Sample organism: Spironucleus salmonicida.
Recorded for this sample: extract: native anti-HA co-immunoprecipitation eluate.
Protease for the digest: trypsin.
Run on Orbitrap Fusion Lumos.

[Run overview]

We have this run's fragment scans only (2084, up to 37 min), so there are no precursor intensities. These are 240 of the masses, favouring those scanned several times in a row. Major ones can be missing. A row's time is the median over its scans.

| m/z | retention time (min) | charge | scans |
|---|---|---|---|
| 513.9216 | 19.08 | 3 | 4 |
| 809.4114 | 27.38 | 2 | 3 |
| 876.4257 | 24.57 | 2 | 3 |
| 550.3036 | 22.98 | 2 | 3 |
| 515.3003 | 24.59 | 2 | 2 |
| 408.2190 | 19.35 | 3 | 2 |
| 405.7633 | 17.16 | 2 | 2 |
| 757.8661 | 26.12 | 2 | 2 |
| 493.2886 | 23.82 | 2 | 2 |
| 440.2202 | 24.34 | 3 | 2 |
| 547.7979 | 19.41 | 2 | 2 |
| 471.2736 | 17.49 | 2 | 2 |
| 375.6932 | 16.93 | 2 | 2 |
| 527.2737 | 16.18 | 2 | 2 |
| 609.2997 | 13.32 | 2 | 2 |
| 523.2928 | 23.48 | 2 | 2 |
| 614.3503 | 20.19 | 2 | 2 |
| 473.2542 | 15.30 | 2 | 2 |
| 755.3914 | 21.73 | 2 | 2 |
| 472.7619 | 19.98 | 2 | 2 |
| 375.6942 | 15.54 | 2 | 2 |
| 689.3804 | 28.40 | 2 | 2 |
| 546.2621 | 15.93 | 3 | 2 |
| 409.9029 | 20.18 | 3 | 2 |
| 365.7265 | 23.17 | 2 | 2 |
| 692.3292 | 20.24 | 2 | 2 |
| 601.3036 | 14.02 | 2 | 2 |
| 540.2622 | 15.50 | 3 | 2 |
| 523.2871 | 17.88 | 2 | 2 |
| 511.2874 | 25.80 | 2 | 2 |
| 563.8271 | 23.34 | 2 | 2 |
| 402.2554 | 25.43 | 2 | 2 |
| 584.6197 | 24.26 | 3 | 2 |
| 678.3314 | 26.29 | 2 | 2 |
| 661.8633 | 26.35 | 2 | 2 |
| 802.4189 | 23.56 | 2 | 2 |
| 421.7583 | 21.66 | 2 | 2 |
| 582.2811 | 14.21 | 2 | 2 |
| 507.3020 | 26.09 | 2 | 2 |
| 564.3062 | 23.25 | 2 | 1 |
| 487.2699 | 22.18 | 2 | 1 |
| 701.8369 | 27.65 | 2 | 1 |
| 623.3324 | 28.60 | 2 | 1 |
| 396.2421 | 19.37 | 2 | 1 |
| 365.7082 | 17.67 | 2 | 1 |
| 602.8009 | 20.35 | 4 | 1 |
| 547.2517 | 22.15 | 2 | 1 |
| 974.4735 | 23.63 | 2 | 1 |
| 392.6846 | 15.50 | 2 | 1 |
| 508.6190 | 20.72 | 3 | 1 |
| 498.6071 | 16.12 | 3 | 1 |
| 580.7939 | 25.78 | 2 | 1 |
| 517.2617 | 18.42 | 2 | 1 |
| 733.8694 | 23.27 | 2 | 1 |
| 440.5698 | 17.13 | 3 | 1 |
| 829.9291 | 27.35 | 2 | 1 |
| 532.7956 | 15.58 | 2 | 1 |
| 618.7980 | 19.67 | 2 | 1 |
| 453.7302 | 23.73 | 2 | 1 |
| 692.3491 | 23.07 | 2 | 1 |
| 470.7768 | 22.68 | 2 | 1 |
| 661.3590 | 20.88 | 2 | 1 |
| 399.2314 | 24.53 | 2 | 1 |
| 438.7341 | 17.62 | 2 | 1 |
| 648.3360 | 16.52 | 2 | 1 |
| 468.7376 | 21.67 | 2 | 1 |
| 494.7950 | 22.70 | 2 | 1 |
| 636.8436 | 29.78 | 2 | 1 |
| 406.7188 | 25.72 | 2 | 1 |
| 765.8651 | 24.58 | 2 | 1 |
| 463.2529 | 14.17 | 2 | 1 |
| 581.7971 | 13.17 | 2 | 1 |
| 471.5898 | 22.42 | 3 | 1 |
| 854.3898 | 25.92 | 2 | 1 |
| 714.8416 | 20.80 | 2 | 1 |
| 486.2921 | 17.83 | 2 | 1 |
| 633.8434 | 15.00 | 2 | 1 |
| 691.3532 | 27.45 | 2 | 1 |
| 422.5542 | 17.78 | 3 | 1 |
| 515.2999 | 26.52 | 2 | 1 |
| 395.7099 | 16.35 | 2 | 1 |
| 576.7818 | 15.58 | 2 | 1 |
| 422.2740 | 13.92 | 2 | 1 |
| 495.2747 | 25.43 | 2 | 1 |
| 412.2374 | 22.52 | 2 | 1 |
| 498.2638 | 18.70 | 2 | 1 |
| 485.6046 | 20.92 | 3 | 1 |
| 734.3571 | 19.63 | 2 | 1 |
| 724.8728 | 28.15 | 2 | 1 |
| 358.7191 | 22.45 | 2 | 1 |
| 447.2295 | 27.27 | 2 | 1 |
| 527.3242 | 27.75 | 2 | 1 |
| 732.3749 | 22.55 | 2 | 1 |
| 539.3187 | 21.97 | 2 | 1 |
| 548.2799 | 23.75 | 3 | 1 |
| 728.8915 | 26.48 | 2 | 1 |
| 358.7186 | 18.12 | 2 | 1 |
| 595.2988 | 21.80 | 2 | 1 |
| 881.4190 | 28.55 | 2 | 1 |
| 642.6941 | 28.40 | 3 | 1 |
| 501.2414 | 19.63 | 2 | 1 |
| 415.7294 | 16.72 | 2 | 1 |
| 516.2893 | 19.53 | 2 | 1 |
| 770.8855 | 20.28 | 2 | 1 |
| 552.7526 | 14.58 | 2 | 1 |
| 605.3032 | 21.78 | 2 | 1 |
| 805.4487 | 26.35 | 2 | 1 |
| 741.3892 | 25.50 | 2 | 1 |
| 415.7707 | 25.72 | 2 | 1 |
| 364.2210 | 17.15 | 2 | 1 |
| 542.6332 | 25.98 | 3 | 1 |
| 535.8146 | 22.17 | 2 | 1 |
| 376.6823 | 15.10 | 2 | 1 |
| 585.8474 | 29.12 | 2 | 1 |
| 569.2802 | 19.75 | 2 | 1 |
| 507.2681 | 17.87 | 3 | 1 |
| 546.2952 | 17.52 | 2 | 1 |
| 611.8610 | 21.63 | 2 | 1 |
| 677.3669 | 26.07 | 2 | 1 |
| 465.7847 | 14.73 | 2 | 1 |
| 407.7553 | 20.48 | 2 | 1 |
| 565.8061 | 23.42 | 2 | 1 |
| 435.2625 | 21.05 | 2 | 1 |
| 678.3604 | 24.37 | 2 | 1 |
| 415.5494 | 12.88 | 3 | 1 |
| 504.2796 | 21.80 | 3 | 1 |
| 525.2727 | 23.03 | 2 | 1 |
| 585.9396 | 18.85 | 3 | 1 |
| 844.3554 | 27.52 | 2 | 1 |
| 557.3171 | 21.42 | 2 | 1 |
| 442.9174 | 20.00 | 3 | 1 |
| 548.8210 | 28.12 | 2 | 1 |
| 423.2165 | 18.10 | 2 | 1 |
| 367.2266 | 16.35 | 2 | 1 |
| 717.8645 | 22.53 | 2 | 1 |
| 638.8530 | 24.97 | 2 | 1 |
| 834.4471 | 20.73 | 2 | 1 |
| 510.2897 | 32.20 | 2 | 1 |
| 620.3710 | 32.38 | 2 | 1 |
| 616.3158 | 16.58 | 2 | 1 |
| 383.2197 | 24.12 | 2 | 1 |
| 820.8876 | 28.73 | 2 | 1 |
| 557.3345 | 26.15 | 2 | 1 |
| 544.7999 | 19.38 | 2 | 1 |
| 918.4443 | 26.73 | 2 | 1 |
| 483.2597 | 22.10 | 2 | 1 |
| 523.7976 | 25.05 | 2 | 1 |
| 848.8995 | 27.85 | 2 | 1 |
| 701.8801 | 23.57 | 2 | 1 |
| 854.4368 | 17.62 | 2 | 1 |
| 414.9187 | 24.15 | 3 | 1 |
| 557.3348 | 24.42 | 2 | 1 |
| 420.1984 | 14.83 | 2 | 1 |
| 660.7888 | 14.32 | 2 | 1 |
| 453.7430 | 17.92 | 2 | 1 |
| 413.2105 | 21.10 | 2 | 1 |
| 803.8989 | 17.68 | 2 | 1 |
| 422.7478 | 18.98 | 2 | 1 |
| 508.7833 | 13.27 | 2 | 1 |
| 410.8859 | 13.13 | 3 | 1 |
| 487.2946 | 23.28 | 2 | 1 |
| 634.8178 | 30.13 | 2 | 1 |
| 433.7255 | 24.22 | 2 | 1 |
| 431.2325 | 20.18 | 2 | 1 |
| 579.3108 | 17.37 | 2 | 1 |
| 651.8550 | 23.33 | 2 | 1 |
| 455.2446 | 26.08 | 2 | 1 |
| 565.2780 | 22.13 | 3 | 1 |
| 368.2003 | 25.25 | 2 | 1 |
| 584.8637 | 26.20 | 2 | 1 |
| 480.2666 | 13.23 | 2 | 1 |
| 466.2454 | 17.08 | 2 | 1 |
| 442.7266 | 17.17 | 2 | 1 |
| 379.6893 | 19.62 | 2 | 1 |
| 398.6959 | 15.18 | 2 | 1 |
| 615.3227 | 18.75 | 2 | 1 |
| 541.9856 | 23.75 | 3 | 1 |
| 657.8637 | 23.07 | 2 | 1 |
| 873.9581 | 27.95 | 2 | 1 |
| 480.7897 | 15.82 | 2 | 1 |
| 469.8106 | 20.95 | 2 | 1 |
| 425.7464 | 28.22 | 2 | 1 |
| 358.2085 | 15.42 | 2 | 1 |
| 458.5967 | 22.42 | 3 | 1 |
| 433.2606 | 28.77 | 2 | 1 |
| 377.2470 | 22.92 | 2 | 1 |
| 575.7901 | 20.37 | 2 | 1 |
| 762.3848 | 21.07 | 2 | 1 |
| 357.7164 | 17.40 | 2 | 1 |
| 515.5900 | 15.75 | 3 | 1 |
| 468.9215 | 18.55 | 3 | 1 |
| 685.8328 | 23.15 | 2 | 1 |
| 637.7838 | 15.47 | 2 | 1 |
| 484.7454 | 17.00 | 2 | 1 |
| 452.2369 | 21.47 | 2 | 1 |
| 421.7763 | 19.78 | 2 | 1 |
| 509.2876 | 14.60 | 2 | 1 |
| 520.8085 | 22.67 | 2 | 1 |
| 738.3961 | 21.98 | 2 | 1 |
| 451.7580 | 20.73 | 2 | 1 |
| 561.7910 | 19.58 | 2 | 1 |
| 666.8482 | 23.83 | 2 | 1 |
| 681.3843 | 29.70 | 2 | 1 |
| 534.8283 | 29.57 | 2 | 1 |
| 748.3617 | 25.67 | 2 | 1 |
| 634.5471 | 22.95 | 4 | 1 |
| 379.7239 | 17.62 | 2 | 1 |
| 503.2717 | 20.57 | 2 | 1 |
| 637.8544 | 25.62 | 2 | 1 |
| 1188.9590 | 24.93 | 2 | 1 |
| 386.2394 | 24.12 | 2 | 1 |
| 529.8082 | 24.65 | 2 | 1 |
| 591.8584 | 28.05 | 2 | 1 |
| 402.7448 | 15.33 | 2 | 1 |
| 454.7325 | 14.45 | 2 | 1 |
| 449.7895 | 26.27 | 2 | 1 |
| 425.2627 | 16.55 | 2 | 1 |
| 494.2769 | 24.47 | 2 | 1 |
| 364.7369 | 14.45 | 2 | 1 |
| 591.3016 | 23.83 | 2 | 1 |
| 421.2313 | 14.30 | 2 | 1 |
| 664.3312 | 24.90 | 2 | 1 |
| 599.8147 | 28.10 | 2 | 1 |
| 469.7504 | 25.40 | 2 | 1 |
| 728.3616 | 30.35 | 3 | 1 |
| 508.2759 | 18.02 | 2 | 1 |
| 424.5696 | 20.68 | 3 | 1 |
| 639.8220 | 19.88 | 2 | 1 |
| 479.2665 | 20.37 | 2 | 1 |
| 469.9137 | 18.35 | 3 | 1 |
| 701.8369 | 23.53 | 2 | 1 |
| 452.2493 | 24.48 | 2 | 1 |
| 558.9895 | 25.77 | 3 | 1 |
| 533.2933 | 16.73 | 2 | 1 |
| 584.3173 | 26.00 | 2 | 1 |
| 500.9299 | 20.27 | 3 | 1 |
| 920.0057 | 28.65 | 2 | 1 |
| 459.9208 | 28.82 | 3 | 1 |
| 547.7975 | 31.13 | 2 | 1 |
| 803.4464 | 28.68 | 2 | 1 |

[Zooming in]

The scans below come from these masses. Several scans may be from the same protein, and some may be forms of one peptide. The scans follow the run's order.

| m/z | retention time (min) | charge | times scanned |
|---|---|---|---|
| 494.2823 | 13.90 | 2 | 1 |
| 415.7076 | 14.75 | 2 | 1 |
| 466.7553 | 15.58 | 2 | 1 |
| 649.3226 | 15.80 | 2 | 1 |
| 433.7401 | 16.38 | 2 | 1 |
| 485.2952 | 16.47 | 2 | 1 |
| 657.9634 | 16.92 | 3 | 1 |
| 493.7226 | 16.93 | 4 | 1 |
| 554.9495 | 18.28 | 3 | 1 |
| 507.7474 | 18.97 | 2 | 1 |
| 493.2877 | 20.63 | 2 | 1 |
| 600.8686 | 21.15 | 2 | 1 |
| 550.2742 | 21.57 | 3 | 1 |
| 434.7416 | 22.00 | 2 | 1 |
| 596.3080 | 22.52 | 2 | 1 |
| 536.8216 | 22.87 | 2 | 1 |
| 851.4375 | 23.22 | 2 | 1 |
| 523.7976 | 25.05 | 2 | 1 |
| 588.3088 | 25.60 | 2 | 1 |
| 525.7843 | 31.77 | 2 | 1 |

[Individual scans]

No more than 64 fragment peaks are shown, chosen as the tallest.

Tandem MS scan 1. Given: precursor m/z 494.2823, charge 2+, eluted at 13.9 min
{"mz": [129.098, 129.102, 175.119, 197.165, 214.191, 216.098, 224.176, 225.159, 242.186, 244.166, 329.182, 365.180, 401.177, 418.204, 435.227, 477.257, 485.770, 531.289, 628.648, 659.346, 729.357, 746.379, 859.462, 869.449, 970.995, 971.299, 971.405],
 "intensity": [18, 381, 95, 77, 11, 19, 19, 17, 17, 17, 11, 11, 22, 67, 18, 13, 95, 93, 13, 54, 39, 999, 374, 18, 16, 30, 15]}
Top hit: KISQIQDR, near certain, 99%
From: Tubulin binding cofactor C family protein (SS50377_18524, V6LCP9)
Peak annotations: [(175.119, "y1+"), (214.191, "a2+"), (216.098, "internal SQ"), (224.176, "b2-H2O+"), (225.159, "b2-NH3+"), (242.186, "b2+"), (329.182, "internal ISQ"), (365.180, "y6-NH3++"), (401.177, "y3-NH3+"), (418.204, "y3+"), (485.770, "p-NH3++"), (531.289, "y4+"), (659.346, "y5+"), (729.357, "y6-NH3+"), (746.379, "y6+"), (859.462, "y7+")]

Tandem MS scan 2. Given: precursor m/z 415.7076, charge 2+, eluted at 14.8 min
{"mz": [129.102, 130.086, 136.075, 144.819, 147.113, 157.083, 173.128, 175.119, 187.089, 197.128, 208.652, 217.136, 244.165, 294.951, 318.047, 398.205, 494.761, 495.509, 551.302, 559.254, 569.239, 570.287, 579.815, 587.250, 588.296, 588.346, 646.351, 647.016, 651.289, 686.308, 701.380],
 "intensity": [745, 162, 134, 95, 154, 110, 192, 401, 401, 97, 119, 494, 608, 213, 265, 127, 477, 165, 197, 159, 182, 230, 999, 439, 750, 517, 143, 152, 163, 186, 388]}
Top hit: unknown

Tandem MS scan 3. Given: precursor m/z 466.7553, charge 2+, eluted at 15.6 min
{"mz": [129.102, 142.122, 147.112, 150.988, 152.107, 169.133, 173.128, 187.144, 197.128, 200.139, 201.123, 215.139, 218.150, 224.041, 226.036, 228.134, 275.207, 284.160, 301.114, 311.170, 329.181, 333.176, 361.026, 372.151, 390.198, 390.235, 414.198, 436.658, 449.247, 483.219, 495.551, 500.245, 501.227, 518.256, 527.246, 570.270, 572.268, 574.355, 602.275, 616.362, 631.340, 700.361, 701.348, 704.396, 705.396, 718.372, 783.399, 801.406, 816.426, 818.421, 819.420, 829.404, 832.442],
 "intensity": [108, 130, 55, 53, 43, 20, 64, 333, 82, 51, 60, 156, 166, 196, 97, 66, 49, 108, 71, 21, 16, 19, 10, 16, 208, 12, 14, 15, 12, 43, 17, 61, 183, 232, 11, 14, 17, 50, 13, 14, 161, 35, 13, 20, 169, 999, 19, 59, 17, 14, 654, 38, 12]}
Top hit: ITSLQGDAK, near certain, 99%
From: Tubulin binding cofactor C family protein (SS50377_18524, V6LCP9)
Peak annotations: [(129.102, "y1-H2O+"), (147.112, "y1+"), (187.144, "a2+"), (197.128, "b2-H2O+"), (200.139, "y2-H2O+"), (201.123, "y2-NH3+"), (215.139, "b2+"), (218.150, "y2+"), (284.160, "b3-H2O+"), (301.114, "internal QGD"), (311.170, "internal SLQ-H2O"), (329.181, "internal SLQ"), (333.176, "y3+"), (372.151, "internal QGDA"), (390.198, "y4+"), (414.198, "internal LQGD"), (500.245, "y5-H2O+"), (501.227, "y5-NH3+"), (518.256, "y5+"), (631.340, "y6+"), (700.361, "y7-H2O+"), (701.348, "y7-NH3+"), (718.372, "y7+"), (801.406, "y8-H2O+"), (819.420, "y8+")]

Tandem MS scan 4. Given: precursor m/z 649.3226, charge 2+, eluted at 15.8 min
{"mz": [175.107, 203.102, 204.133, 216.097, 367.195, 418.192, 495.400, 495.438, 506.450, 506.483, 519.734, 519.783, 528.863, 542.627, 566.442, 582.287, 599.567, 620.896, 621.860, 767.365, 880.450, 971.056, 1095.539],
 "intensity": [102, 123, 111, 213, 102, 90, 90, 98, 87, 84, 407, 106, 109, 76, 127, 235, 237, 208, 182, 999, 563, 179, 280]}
Top hit: TTSQLGQTNYGK, near certain, 99%
From: U2 small nuclear ribonucleoprotein A (SS50377_13074, V6LRM9)
Peak annotations: [(175.107, "a2+"), (203.102, "b2+"), (204.133, "y2+"), (216.097, "internal SQ"), (367.195, "y3+"), (418.192, "b4+"), (582.287, "y5+"), (767.365, "y7+"), (880.450, "y8+"), (1095.539, "y10+")]

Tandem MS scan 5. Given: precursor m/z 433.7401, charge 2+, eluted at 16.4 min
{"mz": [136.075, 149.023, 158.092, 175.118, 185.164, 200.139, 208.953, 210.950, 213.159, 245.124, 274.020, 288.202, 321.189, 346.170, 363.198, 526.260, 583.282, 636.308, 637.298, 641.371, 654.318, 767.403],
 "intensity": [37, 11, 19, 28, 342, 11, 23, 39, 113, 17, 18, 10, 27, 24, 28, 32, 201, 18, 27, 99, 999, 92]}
Top hit: VIAGYTSR, near certain, 99%
From: Ribosomal protein L19 (SS50377_15561, V6LUS5)
Peak annotations: [(136.075, "imm. Y"), (158.092, "y1-NH3+"), (175.118, "y1+"), (185.164, "a2+"), (213.159, "b2+"), (245.124, "y2-NH3+"), (346.170, "y3-NH3+"), (363.198, "y3+"), (526.260, "y4+"), (583.282, "y5+"), (636.308, "y6-H2O+"), (637.298, "y6-NH3+"), (654.318, "y6+"), (767.403, "y7+")]

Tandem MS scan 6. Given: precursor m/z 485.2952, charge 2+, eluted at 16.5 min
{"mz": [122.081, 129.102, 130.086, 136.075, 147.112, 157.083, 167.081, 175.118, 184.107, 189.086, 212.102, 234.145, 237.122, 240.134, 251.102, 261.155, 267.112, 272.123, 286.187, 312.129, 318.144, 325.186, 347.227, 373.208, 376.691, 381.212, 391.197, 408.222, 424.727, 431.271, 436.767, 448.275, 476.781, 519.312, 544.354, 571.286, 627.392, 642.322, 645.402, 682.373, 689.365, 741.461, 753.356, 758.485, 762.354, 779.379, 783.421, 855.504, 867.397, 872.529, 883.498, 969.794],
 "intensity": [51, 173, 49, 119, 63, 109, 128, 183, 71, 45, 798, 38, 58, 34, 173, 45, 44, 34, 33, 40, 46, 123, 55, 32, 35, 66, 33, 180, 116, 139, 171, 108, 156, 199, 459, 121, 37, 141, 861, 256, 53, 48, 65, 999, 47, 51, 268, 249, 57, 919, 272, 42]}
Top hit: PNLTLQKR, near certain, 99%
From: Ribosomal protein L19 (SS50377_15561, V6LUS5)
Peak annotations: [(175.118, "y1+"), (184.107, "a2+"), (212.102, "b2+"), (286.187, "y2-NH3+"), (325.186, "b3+"), (408.222, "b4-H2O+"), (431.271, "y3+"), (436.767, "y7++"), (476.781, "p-NH3++"), (544.354, "y4+"), (627.392, "y5-H2O+"), (645.402, "y5+"), (741.461, "y6-NH3+"), (758.485, "y6+"), (855.504, "y7-NH3+"), (872.529, "y7+")]

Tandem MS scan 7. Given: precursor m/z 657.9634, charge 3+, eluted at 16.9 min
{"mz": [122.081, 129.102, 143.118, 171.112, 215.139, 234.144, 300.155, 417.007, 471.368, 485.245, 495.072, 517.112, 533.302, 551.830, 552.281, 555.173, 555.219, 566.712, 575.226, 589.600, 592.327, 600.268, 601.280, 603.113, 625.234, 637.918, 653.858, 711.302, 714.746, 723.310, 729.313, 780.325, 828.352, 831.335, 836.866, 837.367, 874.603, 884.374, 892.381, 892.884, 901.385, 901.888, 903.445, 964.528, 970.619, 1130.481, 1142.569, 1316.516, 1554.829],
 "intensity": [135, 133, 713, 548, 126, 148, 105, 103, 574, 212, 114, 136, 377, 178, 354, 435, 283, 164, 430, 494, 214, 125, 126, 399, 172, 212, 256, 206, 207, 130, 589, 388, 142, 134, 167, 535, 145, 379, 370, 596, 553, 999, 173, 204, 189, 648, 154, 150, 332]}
Top hit: AVEIDKDEDDIEDNHSK, near certain, 99%
From: U2 small nuclear ribonucleoprotein A (SS50377_13074, V6LRM9)
Peak annotations: [(129.102, "y1-H2O+"), (143.118, "a2+"), (171.112, "b2+"), (234.144, "y2+"), (300.155, "b3+"), (485.245, "y4+"), (600.268, "y5+"), (711.302, "y6-H2O+"), (729.313, "y6+"), (780.325, "y13++"), (828.352, "y14-NH3++"), (836.866, "y14++"), (892.381, "y15-H2O++"), (892.884, "y15-H2O++ isotope"), (901.385, "y15++"), (901.888, "y15++ isotope"), (1130.481, "b10+"), (1316.516, "y11+")]

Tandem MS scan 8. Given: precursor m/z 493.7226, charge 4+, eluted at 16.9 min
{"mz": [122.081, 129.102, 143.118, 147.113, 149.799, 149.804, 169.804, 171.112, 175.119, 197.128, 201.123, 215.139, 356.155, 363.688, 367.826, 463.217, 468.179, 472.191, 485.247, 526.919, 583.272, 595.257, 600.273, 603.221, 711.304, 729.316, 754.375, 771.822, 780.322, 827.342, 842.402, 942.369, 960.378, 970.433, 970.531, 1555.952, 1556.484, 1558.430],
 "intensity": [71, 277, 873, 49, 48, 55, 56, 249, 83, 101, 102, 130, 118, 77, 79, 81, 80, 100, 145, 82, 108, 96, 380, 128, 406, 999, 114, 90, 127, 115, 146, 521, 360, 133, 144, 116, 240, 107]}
Same neutral mass as scan 7, at another charge and at about the same time. Recurring here: scan 7's b2+, y4+, y5+, y6+ and y13++.
Top hit: AVEIDKDEDDIEDNHSK, very likely, 90%
From: U2 small nuclear ribonucleoprotein A (SS50377_13074, V6LRM9)
Peak annotations: [(129.102, "y1-H2O+"), (143.118, "a2+"), (147.113, "y1+"), (171.112, "b2+"), (356.155, "y6-H2O++"), (485.247, "y4+"), (600.273, "y5+"), (711.304, "y6-H2O+"), (729.316, "y6+"), (780.322, "y13++"), (842.402, "y7+")]

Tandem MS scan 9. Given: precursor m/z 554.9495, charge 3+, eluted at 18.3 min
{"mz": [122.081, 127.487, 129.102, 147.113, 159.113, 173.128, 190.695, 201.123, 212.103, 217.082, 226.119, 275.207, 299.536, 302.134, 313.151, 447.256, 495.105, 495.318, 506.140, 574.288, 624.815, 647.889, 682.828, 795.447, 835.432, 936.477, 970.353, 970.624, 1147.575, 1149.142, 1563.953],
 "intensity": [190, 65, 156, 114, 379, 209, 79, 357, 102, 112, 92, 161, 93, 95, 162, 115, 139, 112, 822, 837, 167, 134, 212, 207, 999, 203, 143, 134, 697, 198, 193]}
Top hit: ISVDTPNTPQYGDKK, near certain, 99%
From: Uncharacterized protein (SS50377_jh034, V6LXQ9)
Peak annotations: [(129.102, "y1-H2O+"), (147.113, "y1+"), (173.128, "a2+"), (201.123, "b2+"), (212.103, "internal PN"), (217.082, "internal DT"), (226.119, "internal PQ"), (275.207, "y2+"), (302.134, "internal SVD"), (313.151, "internal TPN"), (447.256, "y4+"), (574.288, "y10++"), (624.815, "y11++"), (835.432, "y7+"), (936.477, "y8+"), (1147.575, "y10+")]

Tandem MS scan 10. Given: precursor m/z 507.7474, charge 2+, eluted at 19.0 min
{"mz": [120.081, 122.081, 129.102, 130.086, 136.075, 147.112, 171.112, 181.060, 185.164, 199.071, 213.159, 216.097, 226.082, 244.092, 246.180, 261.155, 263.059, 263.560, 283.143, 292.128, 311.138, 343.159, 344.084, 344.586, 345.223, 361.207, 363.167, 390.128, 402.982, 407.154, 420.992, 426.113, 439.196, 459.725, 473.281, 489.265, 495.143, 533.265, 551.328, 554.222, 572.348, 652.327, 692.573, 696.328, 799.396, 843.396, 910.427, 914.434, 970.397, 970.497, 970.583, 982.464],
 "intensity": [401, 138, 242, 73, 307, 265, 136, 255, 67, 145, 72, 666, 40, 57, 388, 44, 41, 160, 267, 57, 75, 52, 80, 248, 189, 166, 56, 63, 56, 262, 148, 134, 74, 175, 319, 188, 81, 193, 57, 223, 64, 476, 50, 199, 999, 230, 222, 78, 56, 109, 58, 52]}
Top hit: SQFYQDVK, near certain, 99%
From: Uncharacterized protein (SS50377_jh034, V6LXQ9)
Peak annotations: [(120.081, "imm. F"), (129.102, "y1-H2O+"), (130.086, "y1-NH3+"), (136.075, "imm. Y"), (147.112, "y1+"), (199.071, "b2-NH3+"), (216.097, "b2+"), (244.092, "internal QD"), (246.180, "y2+"), (283.143, "internal FY-CO"), (292.128, "internal YQ"), (311.138, "internal FY"), (343.159, "internal QDV"), (361.207, "y3+"), (363.167, "b3+"), (407.154, "internal YQD"), (439.196, "internal QFY"), (489.265, "y4+"), (554.222, "internal FYQD"), (652.327, "y5+"), (799.396, "y6+"), (910.427, "y7-NH3+")]
Likely interfering peptide: VAFYNGTNK, 2+, precursor 507.26. Ions: b2+ 171.112, y2+ 261.155, y5+ 533.265, y6+ 696.328, y7+ 843.396, y8+ 914.434

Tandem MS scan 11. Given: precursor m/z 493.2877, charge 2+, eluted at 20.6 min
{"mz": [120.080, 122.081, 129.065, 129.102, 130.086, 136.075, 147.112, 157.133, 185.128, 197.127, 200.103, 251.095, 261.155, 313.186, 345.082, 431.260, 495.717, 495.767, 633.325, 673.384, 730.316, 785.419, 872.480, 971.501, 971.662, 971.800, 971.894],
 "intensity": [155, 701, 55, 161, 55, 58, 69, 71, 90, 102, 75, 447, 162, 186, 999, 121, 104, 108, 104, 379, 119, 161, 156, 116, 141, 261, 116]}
Top hit: IAQIEGLNK, near certain, 99%
From: U2 small nuclear ribonucleoprotein A (SS50377_13074, V6LRM9)
Peak annotations: [(129.102, "y1-H2O+"), (130.086, "y1-NH3+"), (147.112, "y1+"), (157.133, "a2+"), (185.128, "b2+"), (261.155, "y2+"), (313.186, "b3+"), (431.260, "y4+"), (673.384, "y6+"), (872.480, "y8+")]

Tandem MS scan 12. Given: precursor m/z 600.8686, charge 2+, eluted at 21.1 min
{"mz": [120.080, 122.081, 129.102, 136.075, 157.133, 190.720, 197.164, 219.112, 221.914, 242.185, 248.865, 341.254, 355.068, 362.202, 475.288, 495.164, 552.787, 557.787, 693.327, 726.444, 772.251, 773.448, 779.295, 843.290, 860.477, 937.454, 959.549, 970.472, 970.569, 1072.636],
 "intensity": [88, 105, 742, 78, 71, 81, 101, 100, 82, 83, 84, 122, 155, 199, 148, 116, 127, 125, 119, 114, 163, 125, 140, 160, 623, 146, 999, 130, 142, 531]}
Top hit: KLVSANLITNK, near certain, 99%
From: Ribosomal protein L19 (SS50377_15561, V6LUS5)
Peak annotations: [(129.102, "y1-H2O+"), (242.185, "b2+"), (341.254, "b3+"), (362.202, "y3+"), (475.288, "y4+"), (726.444, "b7+"), (773.448, "y7+"), (860.477, "y8+"), (959.549, "y9+"), (1072.636, "y10+")]

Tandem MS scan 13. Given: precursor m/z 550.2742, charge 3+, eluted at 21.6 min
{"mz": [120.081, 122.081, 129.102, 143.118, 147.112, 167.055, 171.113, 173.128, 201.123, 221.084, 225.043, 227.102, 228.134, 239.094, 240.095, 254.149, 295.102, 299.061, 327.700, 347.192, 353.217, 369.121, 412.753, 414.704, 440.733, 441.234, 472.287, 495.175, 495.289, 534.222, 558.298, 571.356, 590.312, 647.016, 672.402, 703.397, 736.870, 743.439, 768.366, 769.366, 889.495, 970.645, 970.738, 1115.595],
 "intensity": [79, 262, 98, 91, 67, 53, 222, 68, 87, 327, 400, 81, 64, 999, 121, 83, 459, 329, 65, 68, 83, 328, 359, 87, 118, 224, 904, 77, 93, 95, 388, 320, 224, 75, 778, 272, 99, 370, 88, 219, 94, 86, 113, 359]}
Top hit: IGM[+15.9949]TDPESVIDKAEK, near certain, 99%
From: Threonylcarbamoyladenosine tRNA methylthiotransferase (SS50377_12641, V6M254)
Peak annotations: [(129.102, "y1-H2O+"), (143.118, "a2+"), (147.112, "y1+"), (171.113, "b2+"), (254.149, "b3-CH4SO+"), (347.192, "y3+"), (534.222, "b5+"), (558.298, "y10++"), (590.312, "y5+"), (703.397, "y6+"), (768.366, "y14++"), (889.495, "y8+"), (1115.595, "y10+")]

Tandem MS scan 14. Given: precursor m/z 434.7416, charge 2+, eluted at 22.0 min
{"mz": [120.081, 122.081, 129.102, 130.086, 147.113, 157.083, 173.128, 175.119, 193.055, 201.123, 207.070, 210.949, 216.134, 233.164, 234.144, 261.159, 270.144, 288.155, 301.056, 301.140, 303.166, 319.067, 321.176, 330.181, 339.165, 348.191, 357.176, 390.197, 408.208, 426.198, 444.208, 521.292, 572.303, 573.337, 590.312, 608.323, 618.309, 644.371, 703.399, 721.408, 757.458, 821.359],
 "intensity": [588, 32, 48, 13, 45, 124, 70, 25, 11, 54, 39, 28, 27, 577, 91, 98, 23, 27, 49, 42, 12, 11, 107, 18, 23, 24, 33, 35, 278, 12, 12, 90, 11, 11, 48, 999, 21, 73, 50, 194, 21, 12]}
Top hit: FLSISSSK, near certain, 99%
From: Tubulin binding cofactor C family protein (SS50377_18524, V6LCP9)
Peak annotations: [(120.081, "imm. F"), (129.102, "y1-H2O+"), (130.086, "y1-NH3+"), (147.113, "y1+"), (173.128, "internal LS-CO"), (201.123, "internal LS"), (216.134, "y2-H2O+"), (233.164, "a2+"), (234.144, "y2+"), (261.159, "b2+"), (270.144, "internal SIS-H2O"), (288.155, "internal SIS"), (303.166, "y3-H2O+"), (321.176, "y3+"), (330.181, "b3-H2O+"), (348.191, "b3+"), (390.197, "y4-H2O+"), (408.208, "y4+"), (521.292, "y5+"), (590.312, "y6-H2O+"), (608.323, "y6+"), (703.399, "y7-H2O+"), (721.408, "y7+")]

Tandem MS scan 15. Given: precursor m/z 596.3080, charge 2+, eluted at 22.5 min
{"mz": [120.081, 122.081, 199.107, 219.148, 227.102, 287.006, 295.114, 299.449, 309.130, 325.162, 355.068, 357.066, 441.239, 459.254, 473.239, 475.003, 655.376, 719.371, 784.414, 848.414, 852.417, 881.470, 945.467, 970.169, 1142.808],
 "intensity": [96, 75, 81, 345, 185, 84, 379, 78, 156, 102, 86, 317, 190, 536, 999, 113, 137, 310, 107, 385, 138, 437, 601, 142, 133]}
Top hit: FVPEIM[+15.9949]PQSK, very likely, 90%
From: NAD-dependent histone deacetylase Sir2 (SS50377_11414, V6LV53)
Peak annotations: [(120.081, "imm. F"), (199.107, "internal PE-CO"), (219.148, "a2+"), (227.102, "internal PE"), (441.239, "y4-H2O+"), (459.254, "y4+"), (473.239, "b4+"), (655.376, "y6-CH4SO+"), (719.371, "y6+"), (784.414, "y7-CH4SO+"), (848.414, "y7+"), (881.470, "y8-CH4SO+"), (945.467, "y8+")]

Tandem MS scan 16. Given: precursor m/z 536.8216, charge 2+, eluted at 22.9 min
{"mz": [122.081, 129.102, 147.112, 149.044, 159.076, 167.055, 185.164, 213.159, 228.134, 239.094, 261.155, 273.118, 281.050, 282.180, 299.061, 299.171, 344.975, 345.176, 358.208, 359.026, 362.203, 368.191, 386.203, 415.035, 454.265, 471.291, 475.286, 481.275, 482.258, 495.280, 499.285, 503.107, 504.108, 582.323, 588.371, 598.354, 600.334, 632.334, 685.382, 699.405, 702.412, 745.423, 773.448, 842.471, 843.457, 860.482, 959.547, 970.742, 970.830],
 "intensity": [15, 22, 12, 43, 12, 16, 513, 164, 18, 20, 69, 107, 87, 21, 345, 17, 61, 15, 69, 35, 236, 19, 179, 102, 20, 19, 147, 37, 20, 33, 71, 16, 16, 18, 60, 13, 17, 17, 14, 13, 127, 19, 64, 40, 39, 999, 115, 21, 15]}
Against scan 12, this peptide measures about 128.09 Da lighter. Shared peaks include scan 12's y3+, y4+, y7+, y8+ and y9+. Moved by the same mass: scan 12's b3+ to 213.159 (b2+ here), b7+ to 598.354 (b6+ here).
Top hit: LVSANLITNK, near certain, 99%
From: Ribosomal protein L19 (SS50377_15561, V6LUS5)
Peak annotations: [(129.102, "y1-H2O+"), (147.112, "y1+"), (159.076, "internal SA"), (185.164, "a2+"), (213.159, "b2+"), (228.134, "internal NL"), (261.155, "y2+"), (273.118, "internal SAN"), (282.180, "b3-H2O+"), (299.171, "internal ANL"), (345.176, "y3-NH3+"), (362.203, "y3+"), (386.203, "internal SANL"), (475.286, "y4+"), (588.371, "y5+"), (598.354, "b6+"), (685.382, "y6-NH3+"), (702.412, "y6+"), (773.448, "y7+"), (842.471, "y8-H2O+"), (843.457, "y8-NH3+"), (860.482, "y8+"), (959.547, "y9+")]

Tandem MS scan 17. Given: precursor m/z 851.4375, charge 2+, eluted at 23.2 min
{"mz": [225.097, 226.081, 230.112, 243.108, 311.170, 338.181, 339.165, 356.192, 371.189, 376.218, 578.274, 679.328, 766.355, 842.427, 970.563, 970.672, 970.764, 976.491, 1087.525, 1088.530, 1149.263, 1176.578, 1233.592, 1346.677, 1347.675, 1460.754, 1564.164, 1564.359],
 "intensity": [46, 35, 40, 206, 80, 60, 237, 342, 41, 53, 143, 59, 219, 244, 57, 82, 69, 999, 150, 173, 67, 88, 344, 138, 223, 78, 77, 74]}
Top hit: QNILEQPISTSDTQK, near certain, 99%
From: Uncharacterized protein (SS50377_jh034, V6LXQ9)
Peak annotations: [(225.097, "b2-H2O+"), (226.081, "b2-NH3+"), (230.112, "internal TQ"), (243.108, "b2+"), (338.181, "b3-H2O+"), (339.165, "b3-NH3+"), (356.192, "b3+"), (371.189, "internal LEQ"), (376.218, "y3+"), (578.274, "y5+"), (679.328, "y6+"), (766.355, "y7+"), (842.427, "p-H2O++"), (976.491, "y9+"), (1087.525, "y10-NH3+"), (1088.530, "y10-NH3+ isotope"), (1233.592, "y11+"), (1346.677, "y12+"), (1347.675, "y12+ isotope")]

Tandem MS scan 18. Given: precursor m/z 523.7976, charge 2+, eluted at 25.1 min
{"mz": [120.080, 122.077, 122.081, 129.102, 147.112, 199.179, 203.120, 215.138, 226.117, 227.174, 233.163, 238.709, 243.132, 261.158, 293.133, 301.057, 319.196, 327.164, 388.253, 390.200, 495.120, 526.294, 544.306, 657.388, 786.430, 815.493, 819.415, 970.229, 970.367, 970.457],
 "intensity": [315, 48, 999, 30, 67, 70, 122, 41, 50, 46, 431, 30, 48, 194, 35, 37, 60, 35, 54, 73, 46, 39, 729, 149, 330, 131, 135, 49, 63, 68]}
Top hit: FLEIPQTAK, near certain, 99%
From: Arsenical pump-driving ATPase (SS50377_15431, V6LK67)
Peak annotations: [(120.080, "imm. F"), (129.102, "y1-H2O+"), (147.112, "y1+"), (215.138, "internal LE-CO"), (226.117, "internal PQ"), (233.163, "a2+"), (243.132, "internal LE"), (261.158, "b2+"), (319.196, "y3+"), (327.164, "internal PQT"), (390.200, "b3+"), (526.294, "y5-H2O+"), (544.306, "y5+"), (657.388, "y6+"), (786.430, "y7+")]

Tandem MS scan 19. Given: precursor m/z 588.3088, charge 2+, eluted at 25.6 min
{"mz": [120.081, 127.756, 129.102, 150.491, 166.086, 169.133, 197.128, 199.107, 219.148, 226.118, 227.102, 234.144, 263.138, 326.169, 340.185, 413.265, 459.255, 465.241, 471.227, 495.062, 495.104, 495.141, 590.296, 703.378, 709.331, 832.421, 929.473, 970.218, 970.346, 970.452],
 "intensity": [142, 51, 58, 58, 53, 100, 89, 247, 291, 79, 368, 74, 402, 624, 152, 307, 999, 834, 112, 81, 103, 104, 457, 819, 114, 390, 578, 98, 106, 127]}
Relative to scan 15, the neutral mass is about 16.00 Da lighter. The peaks in common include that scan's y4+. Shifted by that mass: scan 15's y6+ to 703.378, y7+ to 832.421, y8+ to 929.473.
Top hit: FVPEIMPQSK, near certain, 99%
From: NAD-dependent histone deacetylase Sir2 (SS50377_11414, V6LV53)
Peak annotations: [(120.081, "imm. F"), (129.102, "y1-H2O+"), (169.133, "internal VP-CO"), (197.128, "internal VP"), (199.107, "internal PE-CO"), (219.148, "a2+"), (226.118, "internal PQ"), (227.102, "internal PE"), (234.144, "y2+"), (326.169, "internal VPE"), (340.185, "internal PEI"), (459.255, "y4+"), (465.241, "y8++"), (471.227, "internal PEIM"), (590.296, "y5+"), (703.378, "y6+"), (832.421, "y7+"), (929.473, "y8+")]

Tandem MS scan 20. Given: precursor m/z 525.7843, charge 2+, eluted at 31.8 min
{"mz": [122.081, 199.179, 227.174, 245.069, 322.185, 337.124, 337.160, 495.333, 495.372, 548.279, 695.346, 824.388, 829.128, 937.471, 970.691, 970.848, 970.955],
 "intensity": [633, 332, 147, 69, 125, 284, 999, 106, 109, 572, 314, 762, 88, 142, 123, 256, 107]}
Top hit: LLEFPEFR, near certain, 99%
From: CHY zinc finger domain-containing protein (SS50377_18609, V6LDM5)
Peak annotations: [(199.179, "a2+"), (227.174, "b2+"), (322.185, "y2+"), (548.279, "y4+"), (695.346, "y5+"), (824.388, "y6+"), (937.471, "y7+")]

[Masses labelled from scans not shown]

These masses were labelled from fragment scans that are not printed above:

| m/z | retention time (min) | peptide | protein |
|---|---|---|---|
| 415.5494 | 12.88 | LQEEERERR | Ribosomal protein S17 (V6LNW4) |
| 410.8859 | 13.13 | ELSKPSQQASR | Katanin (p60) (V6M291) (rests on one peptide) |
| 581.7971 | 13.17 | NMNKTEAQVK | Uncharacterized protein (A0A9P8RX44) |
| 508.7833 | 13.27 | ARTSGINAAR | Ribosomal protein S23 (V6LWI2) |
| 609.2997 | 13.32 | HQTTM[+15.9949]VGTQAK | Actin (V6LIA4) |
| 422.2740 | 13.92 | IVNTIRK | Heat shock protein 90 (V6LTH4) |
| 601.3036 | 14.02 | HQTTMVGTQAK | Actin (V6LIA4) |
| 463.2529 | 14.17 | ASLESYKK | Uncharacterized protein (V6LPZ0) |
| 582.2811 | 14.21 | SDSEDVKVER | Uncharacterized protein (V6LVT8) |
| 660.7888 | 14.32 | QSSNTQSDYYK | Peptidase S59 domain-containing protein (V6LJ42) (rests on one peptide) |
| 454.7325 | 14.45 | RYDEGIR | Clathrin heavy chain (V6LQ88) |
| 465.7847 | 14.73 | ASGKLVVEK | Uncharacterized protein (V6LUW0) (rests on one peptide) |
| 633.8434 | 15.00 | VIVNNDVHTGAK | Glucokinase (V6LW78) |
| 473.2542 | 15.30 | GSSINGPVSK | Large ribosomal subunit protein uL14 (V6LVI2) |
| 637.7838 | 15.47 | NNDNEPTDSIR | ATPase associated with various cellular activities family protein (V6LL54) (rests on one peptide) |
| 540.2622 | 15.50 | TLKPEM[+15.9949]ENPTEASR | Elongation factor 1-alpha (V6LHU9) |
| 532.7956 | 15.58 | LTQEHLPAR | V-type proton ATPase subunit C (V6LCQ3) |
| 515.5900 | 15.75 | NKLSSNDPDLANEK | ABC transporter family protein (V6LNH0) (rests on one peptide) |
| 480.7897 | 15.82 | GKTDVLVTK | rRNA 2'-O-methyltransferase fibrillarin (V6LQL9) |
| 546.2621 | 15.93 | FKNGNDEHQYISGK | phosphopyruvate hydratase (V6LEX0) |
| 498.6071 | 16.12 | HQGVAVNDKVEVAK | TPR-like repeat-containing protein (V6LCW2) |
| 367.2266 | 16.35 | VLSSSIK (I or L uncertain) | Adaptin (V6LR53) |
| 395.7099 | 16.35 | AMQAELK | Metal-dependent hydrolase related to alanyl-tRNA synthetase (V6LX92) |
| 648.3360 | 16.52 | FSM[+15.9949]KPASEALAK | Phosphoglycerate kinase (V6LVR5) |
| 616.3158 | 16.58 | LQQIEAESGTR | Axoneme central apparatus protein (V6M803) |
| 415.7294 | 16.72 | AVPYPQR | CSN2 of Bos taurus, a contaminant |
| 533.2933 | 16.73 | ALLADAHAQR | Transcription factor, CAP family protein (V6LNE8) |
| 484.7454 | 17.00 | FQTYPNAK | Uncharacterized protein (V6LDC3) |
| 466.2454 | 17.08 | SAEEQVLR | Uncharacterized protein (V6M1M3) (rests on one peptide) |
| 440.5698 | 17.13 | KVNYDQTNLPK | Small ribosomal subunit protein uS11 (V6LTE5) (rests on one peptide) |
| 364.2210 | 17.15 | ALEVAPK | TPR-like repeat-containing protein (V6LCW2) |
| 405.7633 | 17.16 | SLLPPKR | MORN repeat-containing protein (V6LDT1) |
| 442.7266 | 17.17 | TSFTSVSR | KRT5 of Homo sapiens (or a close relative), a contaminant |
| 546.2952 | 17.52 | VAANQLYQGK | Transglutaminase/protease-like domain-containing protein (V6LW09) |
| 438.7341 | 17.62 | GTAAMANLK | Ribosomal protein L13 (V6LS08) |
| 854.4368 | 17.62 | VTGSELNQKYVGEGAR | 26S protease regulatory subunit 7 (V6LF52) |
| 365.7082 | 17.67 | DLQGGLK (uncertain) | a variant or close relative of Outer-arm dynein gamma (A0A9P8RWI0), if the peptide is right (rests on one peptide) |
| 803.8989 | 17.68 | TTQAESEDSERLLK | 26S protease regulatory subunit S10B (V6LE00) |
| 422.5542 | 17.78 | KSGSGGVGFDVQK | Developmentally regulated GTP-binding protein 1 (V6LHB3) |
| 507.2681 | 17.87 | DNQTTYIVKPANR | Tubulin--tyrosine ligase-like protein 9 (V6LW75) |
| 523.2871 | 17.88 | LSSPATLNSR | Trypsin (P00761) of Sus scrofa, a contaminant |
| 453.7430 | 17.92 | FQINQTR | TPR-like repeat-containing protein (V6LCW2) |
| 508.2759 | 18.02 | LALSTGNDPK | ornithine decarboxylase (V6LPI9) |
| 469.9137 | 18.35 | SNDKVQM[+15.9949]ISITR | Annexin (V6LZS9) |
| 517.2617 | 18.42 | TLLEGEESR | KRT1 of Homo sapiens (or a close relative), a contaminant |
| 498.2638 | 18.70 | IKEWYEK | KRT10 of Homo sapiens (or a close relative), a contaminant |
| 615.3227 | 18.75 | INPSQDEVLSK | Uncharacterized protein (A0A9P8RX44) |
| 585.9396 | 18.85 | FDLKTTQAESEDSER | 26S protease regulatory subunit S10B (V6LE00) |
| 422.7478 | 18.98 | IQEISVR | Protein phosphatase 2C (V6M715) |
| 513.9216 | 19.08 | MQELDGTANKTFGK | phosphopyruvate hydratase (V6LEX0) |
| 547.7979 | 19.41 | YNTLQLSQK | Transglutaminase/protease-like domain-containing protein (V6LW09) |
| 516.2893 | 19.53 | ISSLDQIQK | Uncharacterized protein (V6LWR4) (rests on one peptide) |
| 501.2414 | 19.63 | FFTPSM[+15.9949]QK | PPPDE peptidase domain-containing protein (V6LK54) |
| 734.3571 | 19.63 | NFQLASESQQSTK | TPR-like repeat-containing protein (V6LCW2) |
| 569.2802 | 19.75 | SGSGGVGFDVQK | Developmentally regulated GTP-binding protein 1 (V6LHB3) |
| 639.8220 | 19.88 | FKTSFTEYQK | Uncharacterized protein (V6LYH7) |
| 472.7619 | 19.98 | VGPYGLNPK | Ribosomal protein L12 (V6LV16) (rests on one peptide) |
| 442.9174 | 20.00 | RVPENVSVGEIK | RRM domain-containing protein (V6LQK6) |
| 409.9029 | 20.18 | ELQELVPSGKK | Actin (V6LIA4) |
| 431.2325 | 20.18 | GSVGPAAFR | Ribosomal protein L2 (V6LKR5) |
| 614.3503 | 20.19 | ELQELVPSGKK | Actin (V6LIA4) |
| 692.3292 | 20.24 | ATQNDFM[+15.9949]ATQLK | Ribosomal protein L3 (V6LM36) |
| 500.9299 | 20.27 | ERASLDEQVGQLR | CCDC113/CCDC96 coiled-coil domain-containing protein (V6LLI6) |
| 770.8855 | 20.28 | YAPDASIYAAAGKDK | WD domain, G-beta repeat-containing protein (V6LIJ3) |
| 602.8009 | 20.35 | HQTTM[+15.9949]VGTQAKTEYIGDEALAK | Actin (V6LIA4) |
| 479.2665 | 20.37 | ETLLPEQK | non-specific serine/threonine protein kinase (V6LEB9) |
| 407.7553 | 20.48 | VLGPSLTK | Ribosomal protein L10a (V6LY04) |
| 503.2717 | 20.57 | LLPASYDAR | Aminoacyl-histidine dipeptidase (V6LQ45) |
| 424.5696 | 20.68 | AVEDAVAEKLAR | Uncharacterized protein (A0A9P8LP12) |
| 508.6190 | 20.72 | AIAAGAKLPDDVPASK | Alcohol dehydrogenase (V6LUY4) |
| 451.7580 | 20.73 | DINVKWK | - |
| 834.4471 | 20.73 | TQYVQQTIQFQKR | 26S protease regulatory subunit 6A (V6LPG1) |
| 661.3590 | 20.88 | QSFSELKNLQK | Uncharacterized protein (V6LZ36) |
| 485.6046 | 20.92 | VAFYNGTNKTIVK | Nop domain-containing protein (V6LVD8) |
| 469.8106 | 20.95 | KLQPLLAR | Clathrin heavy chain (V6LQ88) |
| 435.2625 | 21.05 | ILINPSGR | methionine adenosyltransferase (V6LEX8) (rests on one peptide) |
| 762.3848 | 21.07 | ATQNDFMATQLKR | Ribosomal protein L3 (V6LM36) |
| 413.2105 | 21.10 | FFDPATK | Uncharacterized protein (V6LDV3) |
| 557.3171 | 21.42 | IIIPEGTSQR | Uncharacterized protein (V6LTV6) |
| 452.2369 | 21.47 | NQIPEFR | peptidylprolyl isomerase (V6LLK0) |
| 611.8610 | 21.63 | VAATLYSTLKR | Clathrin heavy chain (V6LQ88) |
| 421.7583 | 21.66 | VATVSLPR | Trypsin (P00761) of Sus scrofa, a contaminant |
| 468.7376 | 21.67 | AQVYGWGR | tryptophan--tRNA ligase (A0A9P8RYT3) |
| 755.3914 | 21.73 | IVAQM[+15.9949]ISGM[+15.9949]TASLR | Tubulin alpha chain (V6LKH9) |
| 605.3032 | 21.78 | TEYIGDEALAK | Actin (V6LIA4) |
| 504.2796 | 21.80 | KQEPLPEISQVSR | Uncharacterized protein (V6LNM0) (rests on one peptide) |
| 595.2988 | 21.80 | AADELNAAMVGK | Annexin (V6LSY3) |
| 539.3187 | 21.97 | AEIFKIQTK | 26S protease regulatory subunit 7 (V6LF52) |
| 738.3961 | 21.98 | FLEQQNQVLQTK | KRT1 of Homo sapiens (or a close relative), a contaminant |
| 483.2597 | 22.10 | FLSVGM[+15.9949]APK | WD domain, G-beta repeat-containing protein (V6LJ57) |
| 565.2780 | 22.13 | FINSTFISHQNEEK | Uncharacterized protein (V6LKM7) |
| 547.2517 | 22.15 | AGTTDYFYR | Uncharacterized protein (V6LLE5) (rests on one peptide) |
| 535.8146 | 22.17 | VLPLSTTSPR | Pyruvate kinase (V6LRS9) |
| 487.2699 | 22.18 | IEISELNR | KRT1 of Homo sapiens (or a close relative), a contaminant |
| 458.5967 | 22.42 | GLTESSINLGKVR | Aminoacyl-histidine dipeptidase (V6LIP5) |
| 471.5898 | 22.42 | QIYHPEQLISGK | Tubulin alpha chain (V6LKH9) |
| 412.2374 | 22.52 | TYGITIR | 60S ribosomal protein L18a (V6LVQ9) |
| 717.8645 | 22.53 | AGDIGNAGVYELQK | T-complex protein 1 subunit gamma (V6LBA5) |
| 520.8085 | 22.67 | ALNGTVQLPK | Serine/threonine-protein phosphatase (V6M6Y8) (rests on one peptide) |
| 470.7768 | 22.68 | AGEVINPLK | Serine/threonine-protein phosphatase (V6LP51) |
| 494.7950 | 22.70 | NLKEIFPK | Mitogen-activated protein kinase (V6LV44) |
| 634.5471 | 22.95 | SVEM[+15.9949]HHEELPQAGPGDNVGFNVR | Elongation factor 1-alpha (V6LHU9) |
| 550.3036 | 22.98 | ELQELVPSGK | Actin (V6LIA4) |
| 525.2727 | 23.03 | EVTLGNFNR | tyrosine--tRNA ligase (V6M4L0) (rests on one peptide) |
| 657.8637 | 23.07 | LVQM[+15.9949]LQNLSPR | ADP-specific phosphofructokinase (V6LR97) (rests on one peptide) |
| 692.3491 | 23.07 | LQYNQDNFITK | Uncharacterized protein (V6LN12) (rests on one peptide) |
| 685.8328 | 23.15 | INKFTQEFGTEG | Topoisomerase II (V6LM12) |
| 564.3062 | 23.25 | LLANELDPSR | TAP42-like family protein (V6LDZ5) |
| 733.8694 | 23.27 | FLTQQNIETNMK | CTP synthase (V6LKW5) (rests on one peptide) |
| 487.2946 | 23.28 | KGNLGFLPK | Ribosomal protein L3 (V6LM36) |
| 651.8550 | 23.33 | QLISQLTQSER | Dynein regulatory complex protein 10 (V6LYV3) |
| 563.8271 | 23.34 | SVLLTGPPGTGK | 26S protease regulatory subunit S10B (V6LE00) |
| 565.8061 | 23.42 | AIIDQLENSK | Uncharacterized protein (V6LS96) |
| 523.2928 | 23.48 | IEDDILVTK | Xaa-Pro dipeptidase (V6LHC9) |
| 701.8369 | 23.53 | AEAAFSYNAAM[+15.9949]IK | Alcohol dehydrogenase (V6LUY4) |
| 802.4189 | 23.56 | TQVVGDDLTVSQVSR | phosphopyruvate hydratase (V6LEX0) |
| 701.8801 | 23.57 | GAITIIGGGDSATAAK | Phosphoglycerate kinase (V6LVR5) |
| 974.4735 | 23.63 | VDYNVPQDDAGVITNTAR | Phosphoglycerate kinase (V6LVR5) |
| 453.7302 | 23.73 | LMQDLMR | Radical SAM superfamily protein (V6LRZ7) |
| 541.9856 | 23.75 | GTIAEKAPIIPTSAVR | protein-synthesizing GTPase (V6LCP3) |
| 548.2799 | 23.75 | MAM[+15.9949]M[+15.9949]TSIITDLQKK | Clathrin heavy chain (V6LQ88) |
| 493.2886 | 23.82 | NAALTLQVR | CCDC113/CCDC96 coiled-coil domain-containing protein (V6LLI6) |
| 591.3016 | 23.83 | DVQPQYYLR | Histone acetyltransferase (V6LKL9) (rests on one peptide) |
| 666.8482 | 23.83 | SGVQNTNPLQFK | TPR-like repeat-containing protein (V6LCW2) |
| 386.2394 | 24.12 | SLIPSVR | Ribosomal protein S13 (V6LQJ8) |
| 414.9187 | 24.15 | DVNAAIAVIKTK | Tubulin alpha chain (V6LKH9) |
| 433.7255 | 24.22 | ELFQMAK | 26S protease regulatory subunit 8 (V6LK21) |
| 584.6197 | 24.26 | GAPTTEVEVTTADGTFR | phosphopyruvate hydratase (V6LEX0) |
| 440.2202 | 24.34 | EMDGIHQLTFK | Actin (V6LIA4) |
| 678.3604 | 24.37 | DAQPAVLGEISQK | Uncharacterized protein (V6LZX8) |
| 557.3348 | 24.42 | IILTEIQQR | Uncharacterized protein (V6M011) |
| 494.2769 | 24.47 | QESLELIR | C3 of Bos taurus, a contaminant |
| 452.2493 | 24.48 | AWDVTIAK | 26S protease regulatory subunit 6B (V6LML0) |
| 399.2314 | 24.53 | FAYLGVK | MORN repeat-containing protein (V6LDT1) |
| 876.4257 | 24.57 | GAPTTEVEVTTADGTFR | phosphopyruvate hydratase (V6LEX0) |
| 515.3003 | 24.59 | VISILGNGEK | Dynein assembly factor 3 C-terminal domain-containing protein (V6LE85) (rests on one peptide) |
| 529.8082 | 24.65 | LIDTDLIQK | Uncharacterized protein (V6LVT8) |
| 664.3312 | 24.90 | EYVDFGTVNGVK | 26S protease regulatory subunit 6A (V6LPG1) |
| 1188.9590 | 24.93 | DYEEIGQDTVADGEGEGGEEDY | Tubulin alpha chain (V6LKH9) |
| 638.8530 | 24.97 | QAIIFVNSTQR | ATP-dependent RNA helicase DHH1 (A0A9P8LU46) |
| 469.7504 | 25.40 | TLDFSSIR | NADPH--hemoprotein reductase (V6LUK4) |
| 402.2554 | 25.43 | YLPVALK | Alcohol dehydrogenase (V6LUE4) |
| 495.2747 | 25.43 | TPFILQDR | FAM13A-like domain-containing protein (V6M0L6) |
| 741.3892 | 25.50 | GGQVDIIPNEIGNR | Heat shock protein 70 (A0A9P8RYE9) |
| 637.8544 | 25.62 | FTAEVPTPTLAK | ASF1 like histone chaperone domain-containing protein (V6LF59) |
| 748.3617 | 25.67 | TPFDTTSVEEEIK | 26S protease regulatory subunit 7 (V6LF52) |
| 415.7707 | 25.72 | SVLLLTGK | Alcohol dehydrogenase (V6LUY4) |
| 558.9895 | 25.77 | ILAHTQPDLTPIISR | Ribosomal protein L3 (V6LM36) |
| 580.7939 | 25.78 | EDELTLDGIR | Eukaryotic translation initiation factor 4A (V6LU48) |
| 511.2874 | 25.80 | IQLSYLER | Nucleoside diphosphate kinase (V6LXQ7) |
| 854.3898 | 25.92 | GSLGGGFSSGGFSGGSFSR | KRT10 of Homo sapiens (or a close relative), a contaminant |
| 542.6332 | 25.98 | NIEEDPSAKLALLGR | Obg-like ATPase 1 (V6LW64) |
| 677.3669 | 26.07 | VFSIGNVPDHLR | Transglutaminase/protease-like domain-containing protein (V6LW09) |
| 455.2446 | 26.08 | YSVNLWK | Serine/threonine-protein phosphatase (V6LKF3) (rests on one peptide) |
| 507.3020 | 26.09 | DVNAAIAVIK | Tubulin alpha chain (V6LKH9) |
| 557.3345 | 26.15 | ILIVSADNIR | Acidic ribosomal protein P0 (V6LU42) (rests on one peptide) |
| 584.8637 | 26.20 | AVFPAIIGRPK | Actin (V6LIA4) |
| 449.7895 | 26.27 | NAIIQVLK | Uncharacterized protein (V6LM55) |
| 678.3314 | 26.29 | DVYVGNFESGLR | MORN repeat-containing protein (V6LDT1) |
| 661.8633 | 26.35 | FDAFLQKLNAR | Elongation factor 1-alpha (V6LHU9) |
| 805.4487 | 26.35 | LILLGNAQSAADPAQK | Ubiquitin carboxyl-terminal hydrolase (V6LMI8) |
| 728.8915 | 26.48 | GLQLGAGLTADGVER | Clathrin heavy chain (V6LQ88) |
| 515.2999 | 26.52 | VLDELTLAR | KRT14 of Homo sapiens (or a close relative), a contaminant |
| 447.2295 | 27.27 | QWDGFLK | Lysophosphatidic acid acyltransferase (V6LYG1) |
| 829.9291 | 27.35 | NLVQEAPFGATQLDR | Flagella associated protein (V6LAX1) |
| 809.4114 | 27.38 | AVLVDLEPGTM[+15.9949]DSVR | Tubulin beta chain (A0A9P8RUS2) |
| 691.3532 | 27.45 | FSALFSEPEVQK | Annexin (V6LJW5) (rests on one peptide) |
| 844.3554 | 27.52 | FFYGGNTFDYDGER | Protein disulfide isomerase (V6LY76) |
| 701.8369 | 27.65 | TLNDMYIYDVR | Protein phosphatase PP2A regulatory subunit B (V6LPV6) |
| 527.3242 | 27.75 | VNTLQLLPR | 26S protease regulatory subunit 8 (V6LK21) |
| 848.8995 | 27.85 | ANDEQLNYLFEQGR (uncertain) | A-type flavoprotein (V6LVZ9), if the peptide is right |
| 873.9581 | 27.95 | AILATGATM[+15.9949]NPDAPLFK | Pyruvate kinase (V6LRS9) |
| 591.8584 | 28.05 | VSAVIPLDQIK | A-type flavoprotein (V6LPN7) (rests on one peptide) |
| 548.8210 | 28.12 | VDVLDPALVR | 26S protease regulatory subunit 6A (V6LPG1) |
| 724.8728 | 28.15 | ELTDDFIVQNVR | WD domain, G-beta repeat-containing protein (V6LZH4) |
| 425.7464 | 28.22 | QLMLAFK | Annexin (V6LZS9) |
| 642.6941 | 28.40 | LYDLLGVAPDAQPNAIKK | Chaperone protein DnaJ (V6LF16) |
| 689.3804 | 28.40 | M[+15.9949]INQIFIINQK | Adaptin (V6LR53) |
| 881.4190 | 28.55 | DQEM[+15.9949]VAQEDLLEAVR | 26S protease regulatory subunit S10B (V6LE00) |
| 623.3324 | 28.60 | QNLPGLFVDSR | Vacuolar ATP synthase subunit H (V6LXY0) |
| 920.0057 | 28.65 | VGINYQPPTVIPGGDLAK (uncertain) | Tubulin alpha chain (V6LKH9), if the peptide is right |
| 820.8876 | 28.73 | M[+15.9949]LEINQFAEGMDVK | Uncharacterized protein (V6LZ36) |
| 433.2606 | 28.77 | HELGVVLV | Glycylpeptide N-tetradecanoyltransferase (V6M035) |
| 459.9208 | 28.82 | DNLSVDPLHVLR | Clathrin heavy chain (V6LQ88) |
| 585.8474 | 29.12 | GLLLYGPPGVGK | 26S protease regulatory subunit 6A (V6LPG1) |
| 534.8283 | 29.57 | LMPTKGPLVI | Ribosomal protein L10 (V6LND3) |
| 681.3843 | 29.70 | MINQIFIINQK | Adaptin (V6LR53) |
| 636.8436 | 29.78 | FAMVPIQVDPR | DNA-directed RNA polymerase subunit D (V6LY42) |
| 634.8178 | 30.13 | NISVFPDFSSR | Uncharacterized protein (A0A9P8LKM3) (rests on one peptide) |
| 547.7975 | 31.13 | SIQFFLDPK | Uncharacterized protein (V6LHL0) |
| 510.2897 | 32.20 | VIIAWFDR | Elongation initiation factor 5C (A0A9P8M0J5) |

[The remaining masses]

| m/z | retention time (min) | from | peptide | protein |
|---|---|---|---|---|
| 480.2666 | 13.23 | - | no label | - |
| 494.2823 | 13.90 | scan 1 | KISQIQDR | Tubulin binding cofactor C family protein (V6LCP9) |
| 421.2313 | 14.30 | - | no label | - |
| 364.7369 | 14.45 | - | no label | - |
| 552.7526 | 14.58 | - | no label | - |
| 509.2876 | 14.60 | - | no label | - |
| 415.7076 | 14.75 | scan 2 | no label | - |
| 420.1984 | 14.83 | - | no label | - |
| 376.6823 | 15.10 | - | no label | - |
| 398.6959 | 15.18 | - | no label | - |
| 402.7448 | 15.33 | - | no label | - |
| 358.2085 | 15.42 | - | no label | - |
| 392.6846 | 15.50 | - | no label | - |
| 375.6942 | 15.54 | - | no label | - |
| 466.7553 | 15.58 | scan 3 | ITSLQGDAK | Tubulin binding cofactor C family protein (V6LCP9) |
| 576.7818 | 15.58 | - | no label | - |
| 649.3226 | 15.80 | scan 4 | TTSQLGQTNYGK | U2 small nuclear ribonucleoprotein A (V6LRM9) |
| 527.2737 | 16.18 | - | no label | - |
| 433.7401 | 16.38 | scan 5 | VIAGYTSR | Ribosomal protein L19 (V6LUS5) |
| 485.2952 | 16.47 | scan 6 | PNLTLQKR | Ribosomal protein L19 (V6LUS5) |
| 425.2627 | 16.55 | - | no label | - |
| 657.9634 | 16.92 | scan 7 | AVEIDKDEDDIEDNHSK | U2 small nuclear ribonucleoprotein A (V6LRM9) |
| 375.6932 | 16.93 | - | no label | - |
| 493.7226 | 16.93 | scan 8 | AVEIDKDEDDIEDNHSK | U2 small nuclear ribonucleoprotein A (V6LRM9) |
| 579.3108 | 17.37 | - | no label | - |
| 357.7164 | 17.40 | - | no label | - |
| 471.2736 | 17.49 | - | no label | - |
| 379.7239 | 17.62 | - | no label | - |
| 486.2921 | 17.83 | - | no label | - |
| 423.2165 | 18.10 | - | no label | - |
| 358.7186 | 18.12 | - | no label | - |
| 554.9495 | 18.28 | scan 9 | ISVDTPNTPQYGDKK | Uncharacterized protein (V6LXQ9) |
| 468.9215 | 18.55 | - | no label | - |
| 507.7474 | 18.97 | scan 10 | SQFYQDVK | Uncharacterized protein (V6LXQ9) |
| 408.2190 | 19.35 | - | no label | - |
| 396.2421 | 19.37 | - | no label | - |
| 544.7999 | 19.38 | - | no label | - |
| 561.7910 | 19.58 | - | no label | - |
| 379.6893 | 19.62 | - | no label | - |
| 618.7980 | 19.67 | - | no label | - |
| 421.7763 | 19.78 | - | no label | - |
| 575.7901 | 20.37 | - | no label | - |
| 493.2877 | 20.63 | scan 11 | IAQIEGLNK | U2 small nuclear ribonucleoprotein A (V6LRM9) |
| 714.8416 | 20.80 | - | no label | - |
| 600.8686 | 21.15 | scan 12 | KLVSANLITNK | Ribosomal protein L19 (V6LUS5) |
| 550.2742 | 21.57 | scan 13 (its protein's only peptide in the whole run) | IGM[+15.9949]TDPESVIDKAEK | Threonylcarbamoyladenosine tRNA methylthiotransferase (V6M254) (rests on one peptide) |
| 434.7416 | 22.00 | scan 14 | FLSISSSK | Tubulin binding cofactor C family protein (V6LCP9) |
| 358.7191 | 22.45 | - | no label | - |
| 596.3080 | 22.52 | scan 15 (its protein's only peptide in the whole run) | FVPEIM[+15.9949]PQSK | NAD-dependent histone deacetylase Sir2 (V6LV53) (rests on one peptide) |
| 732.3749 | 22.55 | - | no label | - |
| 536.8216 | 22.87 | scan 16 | LVSANLITNK | Ribosomal protein L19 (V6LUS5) |
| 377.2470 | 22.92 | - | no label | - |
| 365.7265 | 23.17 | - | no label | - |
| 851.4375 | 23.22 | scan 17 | QNILEQPISTSDTQK | Uncharacterized protein (V6LXQ9) |
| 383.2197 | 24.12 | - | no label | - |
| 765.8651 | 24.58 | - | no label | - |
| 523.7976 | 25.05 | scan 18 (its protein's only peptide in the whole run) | FLEIPQTAK | Arsenical pump-driving ATPase (V6LK67) (rests on one peptide) |
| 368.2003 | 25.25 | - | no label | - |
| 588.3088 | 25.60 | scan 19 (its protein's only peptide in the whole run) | FVPEIMPQSK | NAD-dependent histone deacetylase Sir2 (V6LV53) (rests on one peptide) |
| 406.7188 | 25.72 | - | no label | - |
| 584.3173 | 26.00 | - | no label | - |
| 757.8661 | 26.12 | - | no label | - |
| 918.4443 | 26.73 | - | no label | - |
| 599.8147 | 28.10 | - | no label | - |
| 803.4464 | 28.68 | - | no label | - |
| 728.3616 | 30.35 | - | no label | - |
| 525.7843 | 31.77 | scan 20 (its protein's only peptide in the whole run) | LLEFPEFR | CHY zinc finger domain-containing protein (V6LDM5) (rests on one peptide) |
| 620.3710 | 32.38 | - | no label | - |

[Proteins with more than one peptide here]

- Scans 1, 3 and 14: 3 peptides of Tubulin binding cofactor C family protein (SS50377_18524, V6LCP9). These scans cover residues 248-255 and 376-392 of its 427 residues.
- Scans 4, 7, 8 and 11: 3 peptides of U2 small nuclear ribonucleoprotein A (SS50377_13074, V6LRM9). These scans cover residues 55-63, 327-343 and 348-359 of its 388 residues.
- Scans 5, 6, 12 and 16: 4 peptides of Ribosomal protein L19 (SS50377_15561, V6LUS5). These scans cover residues 2-9, 31-38 and 169-179 of its 179 residues.
- Scans 9, 10 and 17: 3 peptides of Uncharacterized protein (SS50377_jh034, V6LXQ9). These scans cover residues 56-70, 232-246 and 250-257 of its 360 residues.